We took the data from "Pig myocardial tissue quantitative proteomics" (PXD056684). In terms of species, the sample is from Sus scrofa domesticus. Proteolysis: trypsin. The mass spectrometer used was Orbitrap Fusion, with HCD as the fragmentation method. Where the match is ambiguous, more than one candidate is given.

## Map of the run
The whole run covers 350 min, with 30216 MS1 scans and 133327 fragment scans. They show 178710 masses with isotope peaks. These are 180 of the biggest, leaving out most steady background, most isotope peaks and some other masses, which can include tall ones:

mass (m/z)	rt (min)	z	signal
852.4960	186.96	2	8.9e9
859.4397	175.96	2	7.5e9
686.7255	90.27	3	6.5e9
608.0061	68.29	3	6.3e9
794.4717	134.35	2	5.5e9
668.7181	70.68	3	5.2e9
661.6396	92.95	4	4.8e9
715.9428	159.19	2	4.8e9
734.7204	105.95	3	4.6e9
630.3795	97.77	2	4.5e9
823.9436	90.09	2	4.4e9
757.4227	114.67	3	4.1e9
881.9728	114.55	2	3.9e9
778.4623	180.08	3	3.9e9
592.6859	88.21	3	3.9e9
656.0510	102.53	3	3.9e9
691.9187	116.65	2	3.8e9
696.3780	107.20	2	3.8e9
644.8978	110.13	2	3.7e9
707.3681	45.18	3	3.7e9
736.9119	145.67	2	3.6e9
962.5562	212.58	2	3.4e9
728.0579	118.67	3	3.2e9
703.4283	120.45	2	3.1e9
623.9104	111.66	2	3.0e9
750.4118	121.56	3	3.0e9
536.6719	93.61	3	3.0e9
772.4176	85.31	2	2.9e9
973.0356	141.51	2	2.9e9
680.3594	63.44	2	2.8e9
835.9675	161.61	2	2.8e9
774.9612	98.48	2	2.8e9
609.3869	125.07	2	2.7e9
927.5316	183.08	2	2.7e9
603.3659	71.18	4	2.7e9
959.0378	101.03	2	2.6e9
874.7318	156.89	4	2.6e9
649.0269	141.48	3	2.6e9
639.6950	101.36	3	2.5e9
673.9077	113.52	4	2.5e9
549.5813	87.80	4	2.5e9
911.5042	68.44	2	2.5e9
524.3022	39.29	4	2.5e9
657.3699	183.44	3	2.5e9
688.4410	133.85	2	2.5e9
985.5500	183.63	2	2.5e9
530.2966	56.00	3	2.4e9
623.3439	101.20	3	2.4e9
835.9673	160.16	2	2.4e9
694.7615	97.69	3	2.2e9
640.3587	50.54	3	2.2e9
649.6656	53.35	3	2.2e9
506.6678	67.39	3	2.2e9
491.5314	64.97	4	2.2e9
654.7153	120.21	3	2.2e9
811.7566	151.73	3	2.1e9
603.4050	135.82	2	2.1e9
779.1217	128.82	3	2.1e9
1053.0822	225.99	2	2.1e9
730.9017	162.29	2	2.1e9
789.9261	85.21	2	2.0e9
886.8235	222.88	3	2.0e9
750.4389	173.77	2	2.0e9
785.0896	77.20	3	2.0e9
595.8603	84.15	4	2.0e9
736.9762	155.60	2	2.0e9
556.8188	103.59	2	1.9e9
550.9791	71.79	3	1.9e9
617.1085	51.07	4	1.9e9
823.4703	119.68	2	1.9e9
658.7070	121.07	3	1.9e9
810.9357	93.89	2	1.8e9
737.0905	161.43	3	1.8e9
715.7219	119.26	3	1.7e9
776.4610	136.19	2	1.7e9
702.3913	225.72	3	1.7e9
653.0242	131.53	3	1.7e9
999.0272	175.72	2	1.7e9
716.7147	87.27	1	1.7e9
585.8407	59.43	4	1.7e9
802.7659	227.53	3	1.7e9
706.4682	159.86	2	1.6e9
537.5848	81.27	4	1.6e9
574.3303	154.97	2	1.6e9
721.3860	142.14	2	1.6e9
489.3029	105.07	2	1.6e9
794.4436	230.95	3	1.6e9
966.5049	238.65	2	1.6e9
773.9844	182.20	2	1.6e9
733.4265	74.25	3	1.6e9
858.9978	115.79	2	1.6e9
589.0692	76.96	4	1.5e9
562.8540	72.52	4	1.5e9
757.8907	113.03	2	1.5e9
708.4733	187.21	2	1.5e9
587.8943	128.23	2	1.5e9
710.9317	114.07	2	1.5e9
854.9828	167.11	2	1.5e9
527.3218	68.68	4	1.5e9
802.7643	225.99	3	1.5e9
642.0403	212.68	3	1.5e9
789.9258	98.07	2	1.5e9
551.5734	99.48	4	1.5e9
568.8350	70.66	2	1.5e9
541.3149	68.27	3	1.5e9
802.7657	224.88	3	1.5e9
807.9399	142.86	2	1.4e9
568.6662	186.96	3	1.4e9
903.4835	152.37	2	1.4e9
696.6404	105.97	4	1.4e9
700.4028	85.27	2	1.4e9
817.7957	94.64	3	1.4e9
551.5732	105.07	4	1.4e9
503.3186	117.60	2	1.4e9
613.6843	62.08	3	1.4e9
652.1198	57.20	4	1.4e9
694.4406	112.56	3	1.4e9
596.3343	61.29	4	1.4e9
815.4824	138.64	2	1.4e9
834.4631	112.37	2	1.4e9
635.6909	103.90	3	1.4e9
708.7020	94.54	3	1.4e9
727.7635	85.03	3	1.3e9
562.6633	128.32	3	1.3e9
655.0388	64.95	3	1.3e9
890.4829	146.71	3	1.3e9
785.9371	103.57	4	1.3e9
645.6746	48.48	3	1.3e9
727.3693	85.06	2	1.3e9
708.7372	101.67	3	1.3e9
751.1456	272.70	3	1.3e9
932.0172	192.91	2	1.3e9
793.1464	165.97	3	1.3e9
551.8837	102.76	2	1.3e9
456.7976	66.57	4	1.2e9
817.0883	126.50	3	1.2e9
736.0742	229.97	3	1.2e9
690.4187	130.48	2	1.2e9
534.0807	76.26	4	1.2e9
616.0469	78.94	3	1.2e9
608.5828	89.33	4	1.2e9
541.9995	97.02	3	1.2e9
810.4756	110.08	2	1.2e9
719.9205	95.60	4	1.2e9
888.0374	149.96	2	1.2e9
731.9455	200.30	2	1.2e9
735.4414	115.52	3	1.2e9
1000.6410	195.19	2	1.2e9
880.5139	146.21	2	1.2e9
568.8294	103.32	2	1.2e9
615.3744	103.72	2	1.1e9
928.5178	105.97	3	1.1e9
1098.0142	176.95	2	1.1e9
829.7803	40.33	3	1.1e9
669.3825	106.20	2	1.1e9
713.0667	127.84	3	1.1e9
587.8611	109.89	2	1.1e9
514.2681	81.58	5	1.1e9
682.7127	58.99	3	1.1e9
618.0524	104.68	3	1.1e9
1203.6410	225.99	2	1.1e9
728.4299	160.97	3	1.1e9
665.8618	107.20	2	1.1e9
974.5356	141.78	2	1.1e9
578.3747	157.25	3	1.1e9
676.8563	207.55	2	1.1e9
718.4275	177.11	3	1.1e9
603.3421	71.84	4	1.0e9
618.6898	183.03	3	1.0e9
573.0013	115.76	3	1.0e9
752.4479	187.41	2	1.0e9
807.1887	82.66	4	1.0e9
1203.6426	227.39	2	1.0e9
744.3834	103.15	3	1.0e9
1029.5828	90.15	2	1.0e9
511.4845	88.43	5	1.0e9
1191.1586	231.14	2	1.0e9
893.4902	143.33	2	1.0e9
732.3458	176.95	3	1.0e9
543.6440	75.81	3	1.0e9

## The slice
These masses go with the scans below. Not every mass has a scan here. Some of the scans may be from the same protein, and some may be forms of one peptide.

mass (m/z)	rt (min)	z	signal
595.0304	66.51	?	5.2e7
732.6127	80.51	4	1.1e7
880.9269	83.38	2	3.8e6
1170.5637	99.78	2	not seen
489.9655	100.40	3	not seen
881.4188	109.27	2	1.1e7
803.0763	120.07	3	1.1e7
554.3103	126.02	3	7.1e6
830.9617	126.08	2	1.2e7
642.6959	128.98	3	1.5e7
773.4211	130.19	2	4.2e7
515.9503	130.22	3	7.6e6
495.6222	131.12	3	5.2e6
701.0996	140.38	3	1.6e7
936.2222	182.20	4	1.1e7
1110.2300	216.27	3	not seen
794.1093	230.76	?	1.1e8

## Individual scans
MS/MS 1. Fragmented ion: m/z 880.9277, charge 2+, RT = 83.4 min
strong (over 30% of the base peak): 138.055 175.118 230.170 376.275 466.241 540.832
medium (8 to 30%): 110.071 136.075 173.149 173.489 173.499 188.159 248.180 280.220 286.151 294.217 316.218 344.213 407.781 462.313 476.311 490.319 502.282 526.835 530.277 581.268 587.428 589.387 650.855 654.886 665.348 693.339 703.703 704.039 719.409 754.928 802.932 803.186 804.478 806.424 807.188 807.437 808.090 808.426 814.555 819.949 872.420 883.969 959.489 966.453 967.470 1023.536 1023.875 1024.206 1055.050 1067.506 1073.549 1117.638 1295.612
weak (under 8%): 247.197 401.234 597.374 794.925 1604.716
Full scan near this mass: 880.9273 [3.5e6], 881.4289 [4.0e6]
Best hit: [TMT6plex]-NGEYLC[Carbamidomethyl]TLDYQR - 99%
Protein: Actin binding LIM protein 1 (A0A8D1MYB8)
Identified fragments: 175.118 y1+ +R, 466.241 y3+ +YQ, 581.268 y4+ +D, 344.213 b1+ +[TMT6plex]-N, 401.234 b2+ +G, 530.277 b3+ +E, 693.339 b4+ +Y, 806.424 b5+ +L, 966.453 b6+ +C[Carbamidomethyl], 1067.506 b7+ +T, 1295.612 b9+ +LD, 286.151 y2-NH3+, 316.218 a1+, 502.282 a3+, 665.348 a4+, 872.420 precursor-NH3++, 136.075 immonium Y, 230.170 intact tag

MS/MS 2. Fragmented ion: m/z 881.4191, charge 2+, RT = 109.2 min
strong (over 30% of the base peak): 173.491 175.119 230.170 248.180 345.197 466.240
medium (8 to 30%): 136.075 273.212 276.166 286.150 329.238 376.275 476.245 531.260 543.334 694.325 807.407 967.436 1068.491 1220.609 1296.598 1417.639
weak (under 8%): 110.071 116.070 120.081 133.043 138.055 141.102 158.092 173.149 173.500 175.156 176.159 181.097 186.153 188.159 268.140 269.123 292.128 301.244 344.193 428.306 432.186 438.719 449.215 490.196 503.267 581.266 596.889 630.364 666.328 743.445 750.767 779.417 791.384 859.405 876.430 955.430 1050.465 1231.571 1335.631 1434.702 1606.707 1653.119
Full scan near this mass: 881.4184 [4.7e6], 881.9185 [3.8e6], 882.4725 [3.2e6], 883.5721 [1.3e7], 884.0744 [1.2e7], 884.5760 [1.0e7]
Relative to scan 1, this peptide measures about 0.98 Da heavier. Recurring here: that scan's y1+, y3+ and y4+. Moved by the same mass: scan 1's b1+ to 345.197, b3+ to 531.260, b4+ to 694.325, b5+ to 807.407, b6+ to 967.436.
Best hit: [TMT6plex]-N[Deamidated]GEYLC[Carbamidomethyl]TLDYQR - 99%
Protein: Actin binding LIM protein 1 (A0A8D1MYB8)
Identified fragments: 175.119 y1+ +R, 466.240 y3+ +YQ, 581.266 y4+ +D, 955.430 y7+ +C[Carbamidomethyl]TL, 1231.571 y9+ +YL, 1417.639 y11+ +GE, 345.197 b1+ +[TMT6plex]-N[Deamidated], 531.260 b3+ +GE, 694.325 b4+ +Y, 807.407 b5+ +L, 967.436 b6+ +C[Carbamidomethyl], 1068.491 b7+ +T, 1296.598 b9+ +LD, 158.092 y1-NH3+, 286.150 y2-NH3+, 449.215 y3-NH3+, 1050.465 b7-H2O+, 503.267 a3+, 666.328 a4+, 779.417 a5+, 292.128 int YQ, 490.196 int C[Carbamidomethyl]TLD, 133.043 immonium C(cam), 136.075 immonium Y, 230.170 intact tag

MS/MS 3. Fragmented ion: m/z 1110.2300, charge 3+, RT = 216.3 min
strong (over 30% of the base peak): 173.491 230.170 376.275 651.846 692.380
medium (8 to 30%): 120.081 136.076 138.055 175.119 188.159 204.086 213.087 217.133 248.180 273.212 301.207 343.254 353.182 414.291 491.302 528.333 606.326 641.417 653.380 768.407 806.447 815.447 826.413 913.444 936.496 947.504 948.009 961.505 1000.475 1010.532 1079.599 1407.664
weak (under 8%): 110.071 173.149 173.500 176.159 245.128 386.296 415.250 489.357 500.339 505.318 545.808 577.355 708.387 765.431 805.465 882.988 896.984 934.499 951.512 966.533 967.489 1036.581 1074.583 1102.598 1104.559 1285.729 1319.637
Best hit: [TMT6plex]-AIYDIERPDLITYEPFYSSGYDDK[TMT6plex] - 99%
Protein: Actin binding LIM protein 1 (A0A8D1MYB8)
Identified fragments: 376.275 y1+ +K[TMT6plex], 491.302 y2+ +D, 606.326 y3+ +D, 826.413 y5+ +GY, 913.444 y6+ +S, 1000.475 y7+ +S, 1407.664 y10+ +PFY, 301.207 b1+ +[TMT6plex]-A, 414.291 b2+ +I, 577.355 b3+ +Y, 692.380 b4+ +D, 805.465 b5+ +I, 934.499 b6+ +E, 545.808 b7++ +R, 651.846 b9++ +PD, 708.387 b10++ +L, 815.447 b12++ +IT, 896.984 b13++ +Y, 961.505 b14++ +E, 806.447 b12-H2O++, 273.212 a1+, 386.296 a2+, 1104.559 precursor-NH3+++, 213.087 int PD, 217.133 int PF-CO, 245.128 int PF, 120.081 immonium F, 136.076 immonium Y, 230.170 intact tag

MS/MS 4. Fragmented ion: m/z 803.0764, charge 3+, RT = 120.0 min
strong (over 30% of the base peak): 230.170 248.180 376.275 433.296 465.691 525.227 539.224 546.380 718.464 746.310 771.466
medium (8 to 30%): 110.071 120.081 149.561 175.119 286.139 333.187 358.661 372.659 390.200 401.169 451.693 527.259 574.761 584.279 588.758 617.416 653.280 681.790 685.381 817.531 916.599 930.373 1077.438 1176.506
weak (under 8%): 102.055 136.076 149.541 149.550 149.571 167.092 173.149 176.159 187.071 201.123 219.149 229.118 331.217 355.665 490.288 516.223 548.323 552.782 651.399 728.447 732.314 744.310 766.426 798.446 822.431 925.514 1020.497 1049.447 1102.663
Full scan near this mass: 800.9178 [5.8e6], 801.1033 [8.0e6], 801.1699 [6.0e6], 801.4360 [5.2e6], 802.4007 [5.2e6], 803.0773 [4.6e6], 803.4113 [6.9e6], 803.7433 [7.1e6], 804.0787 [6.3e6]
Best hit: [TMT6plex]-C[Carbamidomethyl]HGC[Carbamidomethyl]GEFVEGEVVTALGK[TMT6plex] - 99%
Protein: Actin binding LIM protein 1 (A0A8D1MYB8)
Identified fragments: 376.275 y1+ +K[TMT6plex], 433.296 y2+ +G, 546.380 y3+ +L, 617.416 y4+ +A, 718.464 y5+ +T, 817.531 y6+ +V, 916.599 y7+ +V, 1102.663 y9+ +GE, 390.200 b1+ +[TMT6plex]-C[Carbamidomethyl], 527.259 b2+ +H, 584.279 b3+ +G, 744.310 b4+ +C[Carbamidomethyl], 372.659 b4++, 401.169 b5++ +G, 930.373 b6+ +E, 465.691 b6++, 1077.438 b7+ +F, 539.224 b7++, 1176.506 b8+ +V, 588.758 b8++, 653.280 b9++ +E, 681.790 b10++ +G, 746.310 b11++ +E, 1049.447 a7+, 187.071 int GE, 201.123 int VT, 229.118 int VE, 286.139 int VEG, 102.055 immonium E, 110.071 immonium H, 120.081 immonium F, 230.170 intact tag

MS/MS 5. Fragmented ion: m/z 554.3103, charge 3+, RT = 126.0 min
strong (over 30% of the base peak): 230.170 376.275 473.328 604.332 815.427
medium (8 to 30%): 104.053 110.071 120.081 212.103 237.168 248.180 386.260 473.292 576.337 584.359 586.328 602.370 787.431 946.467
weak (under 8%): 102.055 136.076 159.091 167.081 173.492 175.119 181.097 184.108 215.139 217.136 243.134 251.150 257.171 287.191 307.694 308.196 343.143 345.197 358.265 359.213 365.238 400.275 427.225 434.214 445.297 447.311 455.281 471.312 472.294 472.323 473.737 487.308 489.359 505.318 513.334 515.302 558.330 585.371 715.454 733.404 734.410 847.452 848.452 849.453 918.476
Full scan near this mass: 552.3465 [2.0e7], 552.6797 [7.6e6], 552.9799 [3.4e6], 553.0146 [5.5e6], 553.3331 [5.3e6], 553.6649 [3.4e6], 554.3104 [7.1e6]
Best hit: [TMT6plex]-GVSMPNMLEPK[TMT6plex] - 99%
Protein: Actin binding LIM protein 1 (A0A8D1MYB8)
Identified fragments: 376.275 y1+ +K[TMT6plex], 473.328 y2+ +P, 237.168 y2++, 602.370 y3+ +E, 715.454 y4+ +L, 287.191 b1+ +[TMT6plex]-G, 386.260 b2+ +V, 473.292 b3+ +S, 604.332 b4+ +M, 815.427 b6+ +PN, 946.467 b7+ +M, 584.359 y3-H2O+, 455.281 b3-H2O+, 358.265 a2+, 445.297 a3+, 576.337 a4+, 787.431 a6+, 918.476 a7+, 184.108 int PN-CO, 212.103 int PN, 215.139 int LE-CO, 243.134 int LE, 343.143 int MPN, 102.055 immonium E, 104.053 immonium M, 230.170 intact tag

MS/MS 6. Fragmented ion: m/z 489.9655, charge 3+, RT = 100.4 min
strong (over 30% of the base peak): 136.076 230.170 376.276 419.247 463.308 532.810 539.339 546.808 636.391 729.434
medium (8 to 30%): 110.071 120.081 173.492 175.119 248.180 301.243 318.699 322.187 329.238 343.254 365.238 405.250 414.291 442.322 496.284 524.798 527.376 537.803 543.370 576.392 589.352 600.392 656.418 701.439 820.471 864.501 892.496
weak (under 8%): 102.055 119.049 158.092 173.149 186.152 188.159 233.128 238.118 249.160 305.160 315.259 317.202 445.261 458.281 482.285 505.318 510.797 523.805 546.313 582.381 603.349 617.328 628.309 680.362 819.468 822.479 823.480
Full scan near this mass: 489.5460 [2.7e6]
Best hit: [TMT6plex]-VLTGEYISK[TMT6plex] - 99%
Protein: Actin binding LIM protein 1 (A0A8D1MYB8)
Identified fragments: 376.276 y1+ +K[TMT6plex], 463.308 y2+ +S, 576.392 y3+ +I, 329.238 b1+ +[TMT6plex]-V, 442.322 b2+ +L, 543.370 b3+ +T, 600.392 b4+ +G, 729.434 b5+ +E, 892.496 b6+ +Y, 582.381 b4-H2O+, 301.243 a1+, 701.439 a5+, 864.501 a6+, 102.055 immonium E, 136.076 immonium Y, 230.170 intact tag

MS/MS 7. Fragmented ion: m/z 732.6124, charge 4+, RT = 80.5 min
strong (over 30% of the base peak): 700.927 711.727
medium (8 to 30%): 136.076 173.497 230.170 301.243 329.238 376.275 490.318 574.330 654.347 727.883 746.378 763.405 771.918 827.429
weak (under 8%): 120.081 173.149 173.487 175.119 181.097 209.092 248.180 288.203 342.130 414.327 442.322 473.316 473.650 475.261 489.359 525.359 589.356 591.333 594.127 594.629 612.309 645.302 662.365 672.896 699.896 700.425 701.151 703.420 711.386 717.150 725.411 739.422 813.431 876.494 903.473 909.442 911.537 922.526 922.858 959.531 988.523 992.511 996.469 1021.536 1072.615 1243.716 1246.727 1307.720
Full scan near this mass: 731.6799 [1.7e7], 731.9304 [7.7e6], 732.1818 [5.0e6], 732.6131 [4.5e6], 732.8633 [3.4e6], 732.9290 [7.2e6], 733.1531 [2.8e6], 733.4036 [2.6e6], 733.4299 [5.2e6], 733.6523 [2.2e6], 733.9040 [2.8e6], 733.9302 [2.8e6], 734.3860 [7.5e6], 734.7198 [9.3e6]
Best hit: [TMT6plex]-N[Deamidated]GLHRPVSTDFAQYNSYGDVSGGVR at M+1 - 90%
Protein: Actin binding LIM protein 1 (A0A8D1MYB8)
Identified fragments: 175.119 y1+ +R, 475.261 y5+, 574.330 y6+ +V, 746.378 y8+ +GD, 909.442 y9+ +Y, 996.469 y10+ +S, 654.347 b10++, 727.883 b11++ +F, 763.405 b12++ +A, 827.429 b13++ +Q, 120.081 immonium F, 136.076 immonium Y, 230.170 intact tag

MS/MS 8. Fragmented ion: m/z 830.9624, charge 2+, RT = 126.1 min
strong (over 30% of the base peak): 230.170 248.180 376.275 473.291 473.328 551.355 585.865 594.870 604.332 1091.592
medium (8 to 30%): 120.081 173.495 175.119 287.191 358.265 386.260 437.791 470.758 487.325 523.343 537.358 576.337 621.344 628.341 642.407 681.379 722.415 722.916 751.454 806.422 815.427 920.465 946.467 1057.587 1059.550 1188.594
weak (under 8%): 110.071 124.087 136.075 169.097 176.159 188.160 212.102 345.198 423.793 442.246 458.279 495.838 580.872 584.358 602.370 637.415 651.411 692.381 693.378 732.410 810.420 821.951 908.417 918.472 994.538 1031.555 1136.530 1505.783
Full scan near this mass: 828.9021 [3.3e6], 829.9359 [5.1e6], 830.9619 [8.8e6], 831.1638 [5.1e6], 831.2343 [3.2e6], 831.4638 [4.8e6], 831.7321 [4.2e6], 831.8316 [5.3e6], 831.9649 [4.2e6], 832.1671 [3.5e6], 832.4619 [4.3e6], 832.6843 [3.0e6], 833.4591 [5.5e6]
The same neutral mass as scan 5, at another charge and at about the same time. Shared peaks include that scan's b2+, b3+, b4+, b6+, b7+, y1+, y2+ and y3+.
Best hit: [TMT6plex]-GVSMPNMLEPK[TMT6plex] - 99%
Protein: Actin binding LIM protein 1 (A0A8D1MYB8)
Identified fragments: 376.275 y1+ +K[TMT6plex], 473.328 y2+ +P, 602.370 y3+ +E, 1057.587 y7+, 287.191 b1+ +[TMT6plex]-G, 386.260 b2+ +V, 473.291 b3+ +S, 604.332 b4+ +M, 815.427 b6+ +PN, 946.467 b7+ +M, 1059.550 b8+ +L, 1188.594 b9+ +E, 584.358 y3-H2O+, 358.265 a2+, 576.337 a4+, 918.472 a7+, 1031.555 a8+, 821.951 precursor-H2O++, 230.170 intact tag
Likely co-fragmented peptide: [TMT6plex]-K[TMT6plex]ISSVQSIVPALEIANAHR (3+, m/z 831.16): 175.119 y1+, 681.379 y6+, 810.420 y7+, 994.538 y9+, 1091.592 y10+

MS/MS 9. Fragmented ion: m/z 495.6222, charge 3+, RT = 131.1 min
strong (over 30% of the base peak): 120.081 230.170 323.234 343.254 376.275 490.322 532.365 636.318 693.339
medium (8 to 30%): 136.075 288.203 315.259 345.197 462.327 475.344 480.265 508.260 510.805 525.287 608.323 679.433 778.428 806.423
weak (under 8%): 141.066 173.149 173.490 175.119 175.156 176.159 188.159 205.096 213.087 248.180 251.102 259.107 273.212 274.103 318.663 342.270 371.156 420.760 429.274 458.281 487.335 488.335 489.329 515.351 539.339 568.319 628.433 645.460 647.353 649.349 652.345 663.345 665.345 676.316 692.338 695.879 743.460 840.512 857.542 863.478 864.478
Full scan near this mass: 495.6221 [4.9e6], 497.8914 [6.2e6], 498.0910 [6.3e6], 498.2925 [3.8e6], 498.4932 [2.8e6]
Best hit: [TMT6plex]-DYQGLFGVK[TMT6plex] - 99%
Protein: Actin binding LIM protein 1 (A0A8D1MYB8)
Identified fragments: 376.275 y1+ +K[TMT6plex], 475.344 y2+ +V, 532.365 y3+ +G, 679.433 y4+ +F, 345.197 b1+ +[TMT6plex]-D, 508.260 b2+ +Y, 636.318 b3+ +Q, 693.339 b4+ +G, 806.423 b5+ +L, 676.316 b4-NH3+, 480.265 a2+, 608.323 a3+, 665.345 a4+, 778.428 a5+, 205.096 int FG, 120.081 immonium F, 136.075 immonium Y, 230.170 intact tag

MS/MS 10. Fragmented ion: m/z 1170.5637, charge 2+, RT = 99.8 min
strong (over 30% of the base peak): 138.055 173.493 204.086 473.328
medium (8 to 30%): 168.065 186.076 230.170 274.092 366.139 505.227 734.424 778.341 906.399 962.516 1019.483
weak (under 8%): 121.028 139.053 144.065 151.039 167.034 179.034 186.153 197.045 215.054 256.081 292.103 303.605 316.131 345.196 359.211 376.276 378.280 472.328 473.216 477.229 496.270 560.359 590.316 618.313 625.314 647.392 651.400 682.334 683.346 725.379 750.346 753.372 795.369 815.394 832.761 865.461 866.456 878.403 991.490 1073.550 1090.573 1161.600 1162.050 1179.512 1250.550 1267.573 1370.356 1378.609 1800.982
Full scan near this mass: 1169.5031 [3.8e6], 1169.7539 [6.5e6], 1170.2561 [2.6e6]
Best hit: [TMT6plex]-DC[Carbamidomethyl]LC[Carbamidomethyl]QLC[Carbamidomethyl]AQPMSSSPK[TMT6plex] - 99%
Protein: Actin binding LIM protein 1 (A0A8D1MYB8)
Identified fragments: 376.276 y1+ +K[TMT6plex], 473.328 y2+ +P, 560.359 y3+ +S, 647.392 y4+ +S, 734.424 y5+ +S, 865.461 y6+ +M, 962.516 y7+ +P, 1090.573 y8+ +Q, 345.196 b1+ +[TMT6plex]-D, 505.227 b2+ +C[Carbamidomethyl], 618.313 b3+ +L, 778.341 b4+ +C[Carbamidomethyl], 906.399 b5+ +Q, 1019.483 b6+ +L, 1179.512 b7+ +C[Carbamidomethyl], 1250.550 b8+ +A, 1378.609 b9+ +Q, 1073.550 y8-NH3+, 477.229 a2+, 590.316 a3+, 750.346 a4+, 878.403 a5+, 991.490 a6+, 1162.050 precursor-NH3++, 316.131 int PMS, 473.216 int QLC[Carbamidomethyl]A, 230.170 intact tag

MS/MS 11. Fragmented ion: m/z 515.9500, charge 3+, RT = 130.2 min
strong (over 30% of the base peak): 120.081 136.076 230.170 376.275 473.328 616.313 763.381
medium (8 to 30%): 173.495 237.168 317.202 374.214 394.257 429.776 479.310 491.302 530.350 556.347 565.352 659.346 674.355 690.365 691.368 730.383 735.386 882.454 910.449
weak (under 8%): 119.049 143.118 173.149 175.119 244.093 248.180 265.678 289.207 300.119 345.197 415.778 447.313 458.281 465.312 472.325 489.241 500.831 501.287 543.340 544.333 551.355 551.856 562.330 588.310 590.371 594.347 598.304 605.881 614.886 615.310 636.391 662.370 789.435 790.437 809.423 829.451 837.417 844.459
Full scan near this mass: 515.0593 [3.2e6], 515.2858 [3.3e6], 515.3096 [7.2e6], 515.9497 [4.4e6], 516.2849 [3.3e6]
Best hit: [TMT6plex]-SPSDFFYPK[TMT6plex] - 99%
Protein: Actin binding LIM protein 1 (A0A8D1MYB8)
Identified fragments: 376.275 y1+ +K[TMT6plex], 473.328 y2+ +P, 237.168 y2++, 636.391 y3+ +Y, 317.202 b1+ +[TMT6plex]-S, 501.287 b3+ +PS, 616.313 b4+ +D, 763.381 b5+ +F, 910.449 b6+ +F, 598.304 b4-H2O+, 289.207 a1+, 735.386 a5+, 882.454 a6+, 300.119 int PSD, 120.081 immonium F, 136.076 immonium Y, 230.170 intact tag

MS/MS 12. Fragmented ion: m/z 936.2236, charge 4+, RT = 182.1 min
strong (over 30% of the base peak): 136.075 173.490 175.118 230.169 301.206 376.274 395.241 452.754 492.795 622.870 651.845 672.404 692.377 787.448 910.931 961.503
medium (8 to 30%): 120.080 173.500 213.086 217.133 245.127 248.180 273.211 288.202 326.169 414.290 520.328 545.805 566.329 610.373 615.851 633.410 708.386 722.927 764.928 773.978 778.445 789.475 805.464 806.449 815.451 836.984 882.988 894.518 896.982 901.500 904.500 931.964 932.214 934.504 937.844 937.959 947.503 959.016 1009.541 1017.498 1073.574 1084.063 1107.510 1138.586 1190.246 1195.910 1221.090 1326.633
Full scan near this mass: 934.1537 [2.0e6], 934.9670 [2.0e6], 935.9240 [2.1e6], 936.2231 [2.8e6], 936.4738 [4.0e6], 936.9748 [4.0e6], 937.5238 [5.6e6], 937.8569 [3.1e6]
Against scan 3, the neutral mass is about 413.20 Da heavier. Recurring here: scan 3's b5+, b6+, b7++, b9++, b10++, b12++, b13++ and b14++. Shifted by that mass: that scan's y1+ to 789.475 (y4+ here), y2+ to 904.500 (y5+ here), y6+ to 1326.633 (y9+ here).
Best hit: [TMT6plex]-AIYDIERPDLITYEPFYSSGYDDK[TMT6plex]QER - 99%
Protein: Actin binding LIM protein 1 (A0A8D1MYB8)
Identified fragments: 175.118 y1+ +R, 789.475 y4+ +K[TMT6plex]QE, 395.241 y4++, 904.500 y5+ +D, 452.754 y5++, 1326.633 y9+, 910.931 y13++, 1107.510 y16++ +TYE, 1017.498 y23+++, 301.206 b1+ +[TMT6plex]-A, 414.290 b2+ +I, 692.377 b4+ +YD, 805.464 b5+ +I, 934.504 b6+ +E, 545.805 b7++ +R, 651.845 b9++ +PD, 708.386 b10++ +L, 764.928 b11++ +I, 815.451 b12++ +T, 896.982 b13++ +Y, 961.503 b14++ +E, 787.448 b5-H2O+, 1073.574 b7-NH3+, 806.449 b12-H2O++, 273.211 a1+, 931.964 precursor-NH3++++, 213.086 int PD, 217.133 int PF-CO, 245.127 int PF, 326.169 int PDL, 120.080 immonium F, 136.075 immonium Y, 230.169 intact tag, 932.214 precursor-NH3++++ iso1

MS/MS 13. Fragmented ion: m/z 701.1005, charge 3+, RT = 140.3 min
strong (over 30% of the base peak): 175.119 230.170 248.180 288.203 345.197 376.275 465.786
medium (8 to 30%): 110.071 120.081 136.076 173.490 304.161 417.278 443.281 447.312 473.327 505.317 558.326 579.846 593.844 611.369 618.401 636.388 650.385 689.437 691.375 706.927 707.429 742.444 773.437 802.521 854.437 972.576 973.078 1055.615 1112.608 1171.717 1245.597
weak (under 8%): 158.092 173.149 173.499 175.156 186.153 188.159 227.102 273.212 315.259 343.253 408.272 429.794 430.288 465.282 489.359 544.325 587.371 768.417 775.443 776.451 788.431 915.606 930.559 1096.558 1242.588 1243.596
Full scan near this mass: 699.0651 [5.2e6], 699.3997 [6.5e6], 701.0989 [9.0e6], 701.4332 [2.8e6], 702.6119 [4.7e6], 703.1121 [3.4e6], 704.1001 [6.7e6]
Best hit: [TMT6plex]-DIK[TMT6plex]N[Deamidated]GQALLALEK[TMT6plex] - 99%
Protein: Actin binding LIM protein 1 (A0A8D1MYB8)
Identified fragments: 376.275 y1+ +K[TMT6plex], 505.317 y2+ +E, 618.401 y3+ +L, 689.437 y4+ +A, 802.521 y5+ +L, 915.606 y6+ +L, 1171.717 y9+ +GQA, 345.197 b1+ +[TMT6plex]-D, 408.272 b3++ +IK[TMT6plex], 930.559 b4+ +N[Deamidated], 465.786 b4++, 558.326 b6++ +GQ, 593.844 b7++ +A, 650.385 b8++ +L, 706.927 b9++ +L, 742.444 b10++ +A, 430.288 a2+, 230.170 intact tag, 707.429 b9++ iso1

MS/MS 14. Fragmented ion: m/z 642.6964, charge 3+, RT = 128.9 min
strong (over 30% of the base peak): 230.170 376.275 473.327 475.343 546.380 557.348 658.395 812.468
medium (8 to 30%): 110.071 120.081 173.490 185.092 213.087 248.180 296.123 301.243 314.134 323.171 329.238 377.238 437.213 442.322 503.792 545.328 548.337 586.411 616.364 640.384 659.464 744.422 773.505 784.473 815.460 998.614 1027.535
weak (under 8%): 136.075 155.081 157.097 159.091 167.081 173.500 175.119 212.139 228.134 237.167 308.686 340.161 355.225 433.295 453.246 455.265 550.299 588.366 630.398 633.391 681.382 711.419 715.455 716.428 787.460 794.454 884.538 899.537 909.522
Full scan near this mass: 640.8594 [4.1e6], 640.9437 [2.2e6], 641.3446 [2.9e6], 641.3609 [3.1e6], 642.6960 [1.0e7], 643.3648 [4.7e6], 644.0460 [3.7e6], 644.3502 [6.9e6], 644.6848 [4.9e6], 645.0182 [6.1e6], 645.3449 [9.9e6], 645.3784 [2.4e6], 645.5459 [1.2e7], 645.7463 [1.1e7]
Best hit: [TMT6plex]-FPAAQAPDPSEIPK[TMT6plex] - 99%
Protein: Actin binding LIM protein 1 (A0A8D1MYB8)
Identified fragments: 376.275 y1+ +K[TMT6plex], 473.327 y2+ +P, 237.167 y2++, 586.411 y3+ +I, 715.455 y4+ +E, 899.537 y6+ +PS, 377.238 b1+ +[TMT6plex]-F, 545.328 b3+ +PA, 616.364 b4+ +A, 744.422 b5+ +Q, 815.460 b6+ +A, 1027.535 b8+ +PD, 784.473 y5-H2O+, 588.366 a4+, 716.428 a5+, 787.460 a6+, 296.123 int PSE-H2O, 314.134 int PSE, 120.081 immonium F, 230.170 intact tag

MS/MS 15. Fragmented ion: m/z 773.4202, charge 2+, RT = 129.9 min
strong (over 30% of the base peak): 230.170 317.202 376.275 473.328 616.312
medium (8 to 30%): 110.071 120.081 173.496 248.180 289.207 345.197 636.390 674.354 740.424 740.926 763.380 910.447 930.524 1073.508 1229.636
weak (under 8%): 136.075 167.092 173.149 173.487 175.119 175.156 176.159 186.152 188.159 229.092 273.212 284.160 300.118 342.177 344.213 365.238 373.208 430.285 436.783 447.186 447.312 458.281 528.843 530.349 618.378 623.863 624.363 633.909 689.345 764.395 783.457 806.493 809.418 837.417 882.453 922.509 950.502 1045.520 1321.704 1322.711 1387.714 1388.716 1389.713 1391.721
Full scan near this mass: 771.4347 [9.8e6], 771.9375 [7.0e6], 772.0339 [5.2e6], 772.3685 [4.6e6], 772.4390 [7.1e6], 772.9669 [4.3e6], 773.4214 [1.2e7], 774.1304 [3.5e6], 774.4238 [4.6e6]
Same neutral mass as scan 11, at another charge and at about the same time. Shared peaks include that scan's b1+, b4+, b5+, b6+, y1+, y2+ and y3+.
Best hit: [TMT6plex]-SPSDFFYPK[TMT6plex] - 99%
Protein: Actin binding LIM protein 1 (A0A8D1MYB8)
Identified fragments: 376.275 y1+ +K[TMT6plex], 473.328 y2+ +P, 636.390 y3+ +Y, 783.457 y4+ +F, 930.524 y5+ +F, 1229.636 y8+ +PSD, 317.202 b1+ +[TMT6plex]-S, 616.312 b4+ +PSD, 763.380 b5+ +F, 910.447 b6+ +F, 1073.508 b7+ +Y, 618.378 y3-H2O+, 289.207 a1+, 882.453 a6+, 1045.520 a7+, 300.118 int PSD, 447.186 int PSDF, 120.081 immonium F, 136.075 immonium Y, 230.170 intact tag

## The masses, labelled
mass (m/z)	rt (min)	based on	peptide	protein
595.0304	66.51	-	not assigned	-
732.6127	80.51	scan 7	[TMT6plex]-N[Deamidated]GLHRPVSTDFAQYNSYGDVSGGVR at M+1	Actin binding LIM protein 1 (A0A8D1MYB8)
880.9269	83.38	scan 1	[TMT6plex]-NGEYLC[Carbamidomethyl]TLDYQR	Actin binding LIM protein 1 (A0A8D1MYB8)
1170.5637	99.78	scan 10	[TMT6plex]-DC[Carbamidomethyl]LC[Carbamidomethyl]QLC[Carbamidomethyl]AQPMSSSPK[TMT6plex]	Actin binding LIM protein 1 (A0A8D1MYB8)
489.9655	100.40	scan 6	[TMT6plex]-VLTGEYISK[TMT6plex]	Actin binding LIM protein 1 (A0A8D1MYB8)
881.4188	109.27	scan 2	[TMT6plex]-N[Deamidated]GEYLC[Carbamidomethyl]TLDYQR	Actin binding LIM protein 1 (A0A8D1MYB8)
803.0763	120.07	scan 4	[TMT6plex]-C[Carbamidomethyl]HGC[Carbamidomethyl]GEFVEGEVVTALGK[TMT6plex]	Actin binding LIM protein 1 (A0A8D1MYB8)
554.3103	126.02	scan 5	[TMT6plex]-GVSMPNMLEPK[TMT6plex]	Actin binding LIM protein 1 (A0A8D1MYB8)
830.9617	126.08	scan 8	[TMT6plex]-GVSMPNMLEPK[TMT6plex]	Actin binding LIM protein 1 (A0A8D1MYB8)
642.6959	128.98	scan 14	[TMT6plex]-FPAAQAPDPSEIPK[TMT6plex]	Actin binding LIM protein 1 (A0A8D1MYB8)
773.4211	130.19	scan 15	[TMT6plex]-SPSDFFYPK[TMT6plex]	Actin binding LIM protein 1 (A0A8D1MYB8)
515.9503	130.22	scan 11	[TMT6plex]-SPSDFFYPK[TMT6plex]	Actin binding LIM protein 1 (A0A8D1MYB8)
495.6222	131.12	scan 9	[TMT6plex]-DYQGLFGVK[TMT6plex]	Actin binding LIM protein 1 (A0A8D1MYB8)
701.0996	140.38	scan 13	[TMT6plex]-DIK[TMT6plex]N[Deamidated]GQALLALEK[TMT6plex]	Actin binding LIM protein 1 (A0A8D1MYB8)
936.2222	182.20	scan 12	[TMT6plex]-AIYDIERPDLITYEPFYSSGYDDK[TMT6plex]QER	Actin binding LIM protein 1 (A0A8D1MYB8)
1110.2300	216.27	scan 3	[TMT6plex]-AIYDIERPDLITYEPFYSSGYDDK[TMT6plex]	Actin binding LIM protein 1 (A0A8D1MYB8)
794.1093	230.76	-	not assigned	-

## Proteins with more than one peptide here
- Scans 1, 2, 3, 4, 5, 6, 7, 8, 9, 10, 11, 12, 13, 14 and 15: 12 peptides of Actin binding LIM protein 1 (A0A8D1MYB8). These scans cover residues 71-82, 88-105, 133-148, 162-174, 189-197, 206-214, 284-292, 352-378, 548-561, 662-686 and 704-714 of its 778 residues.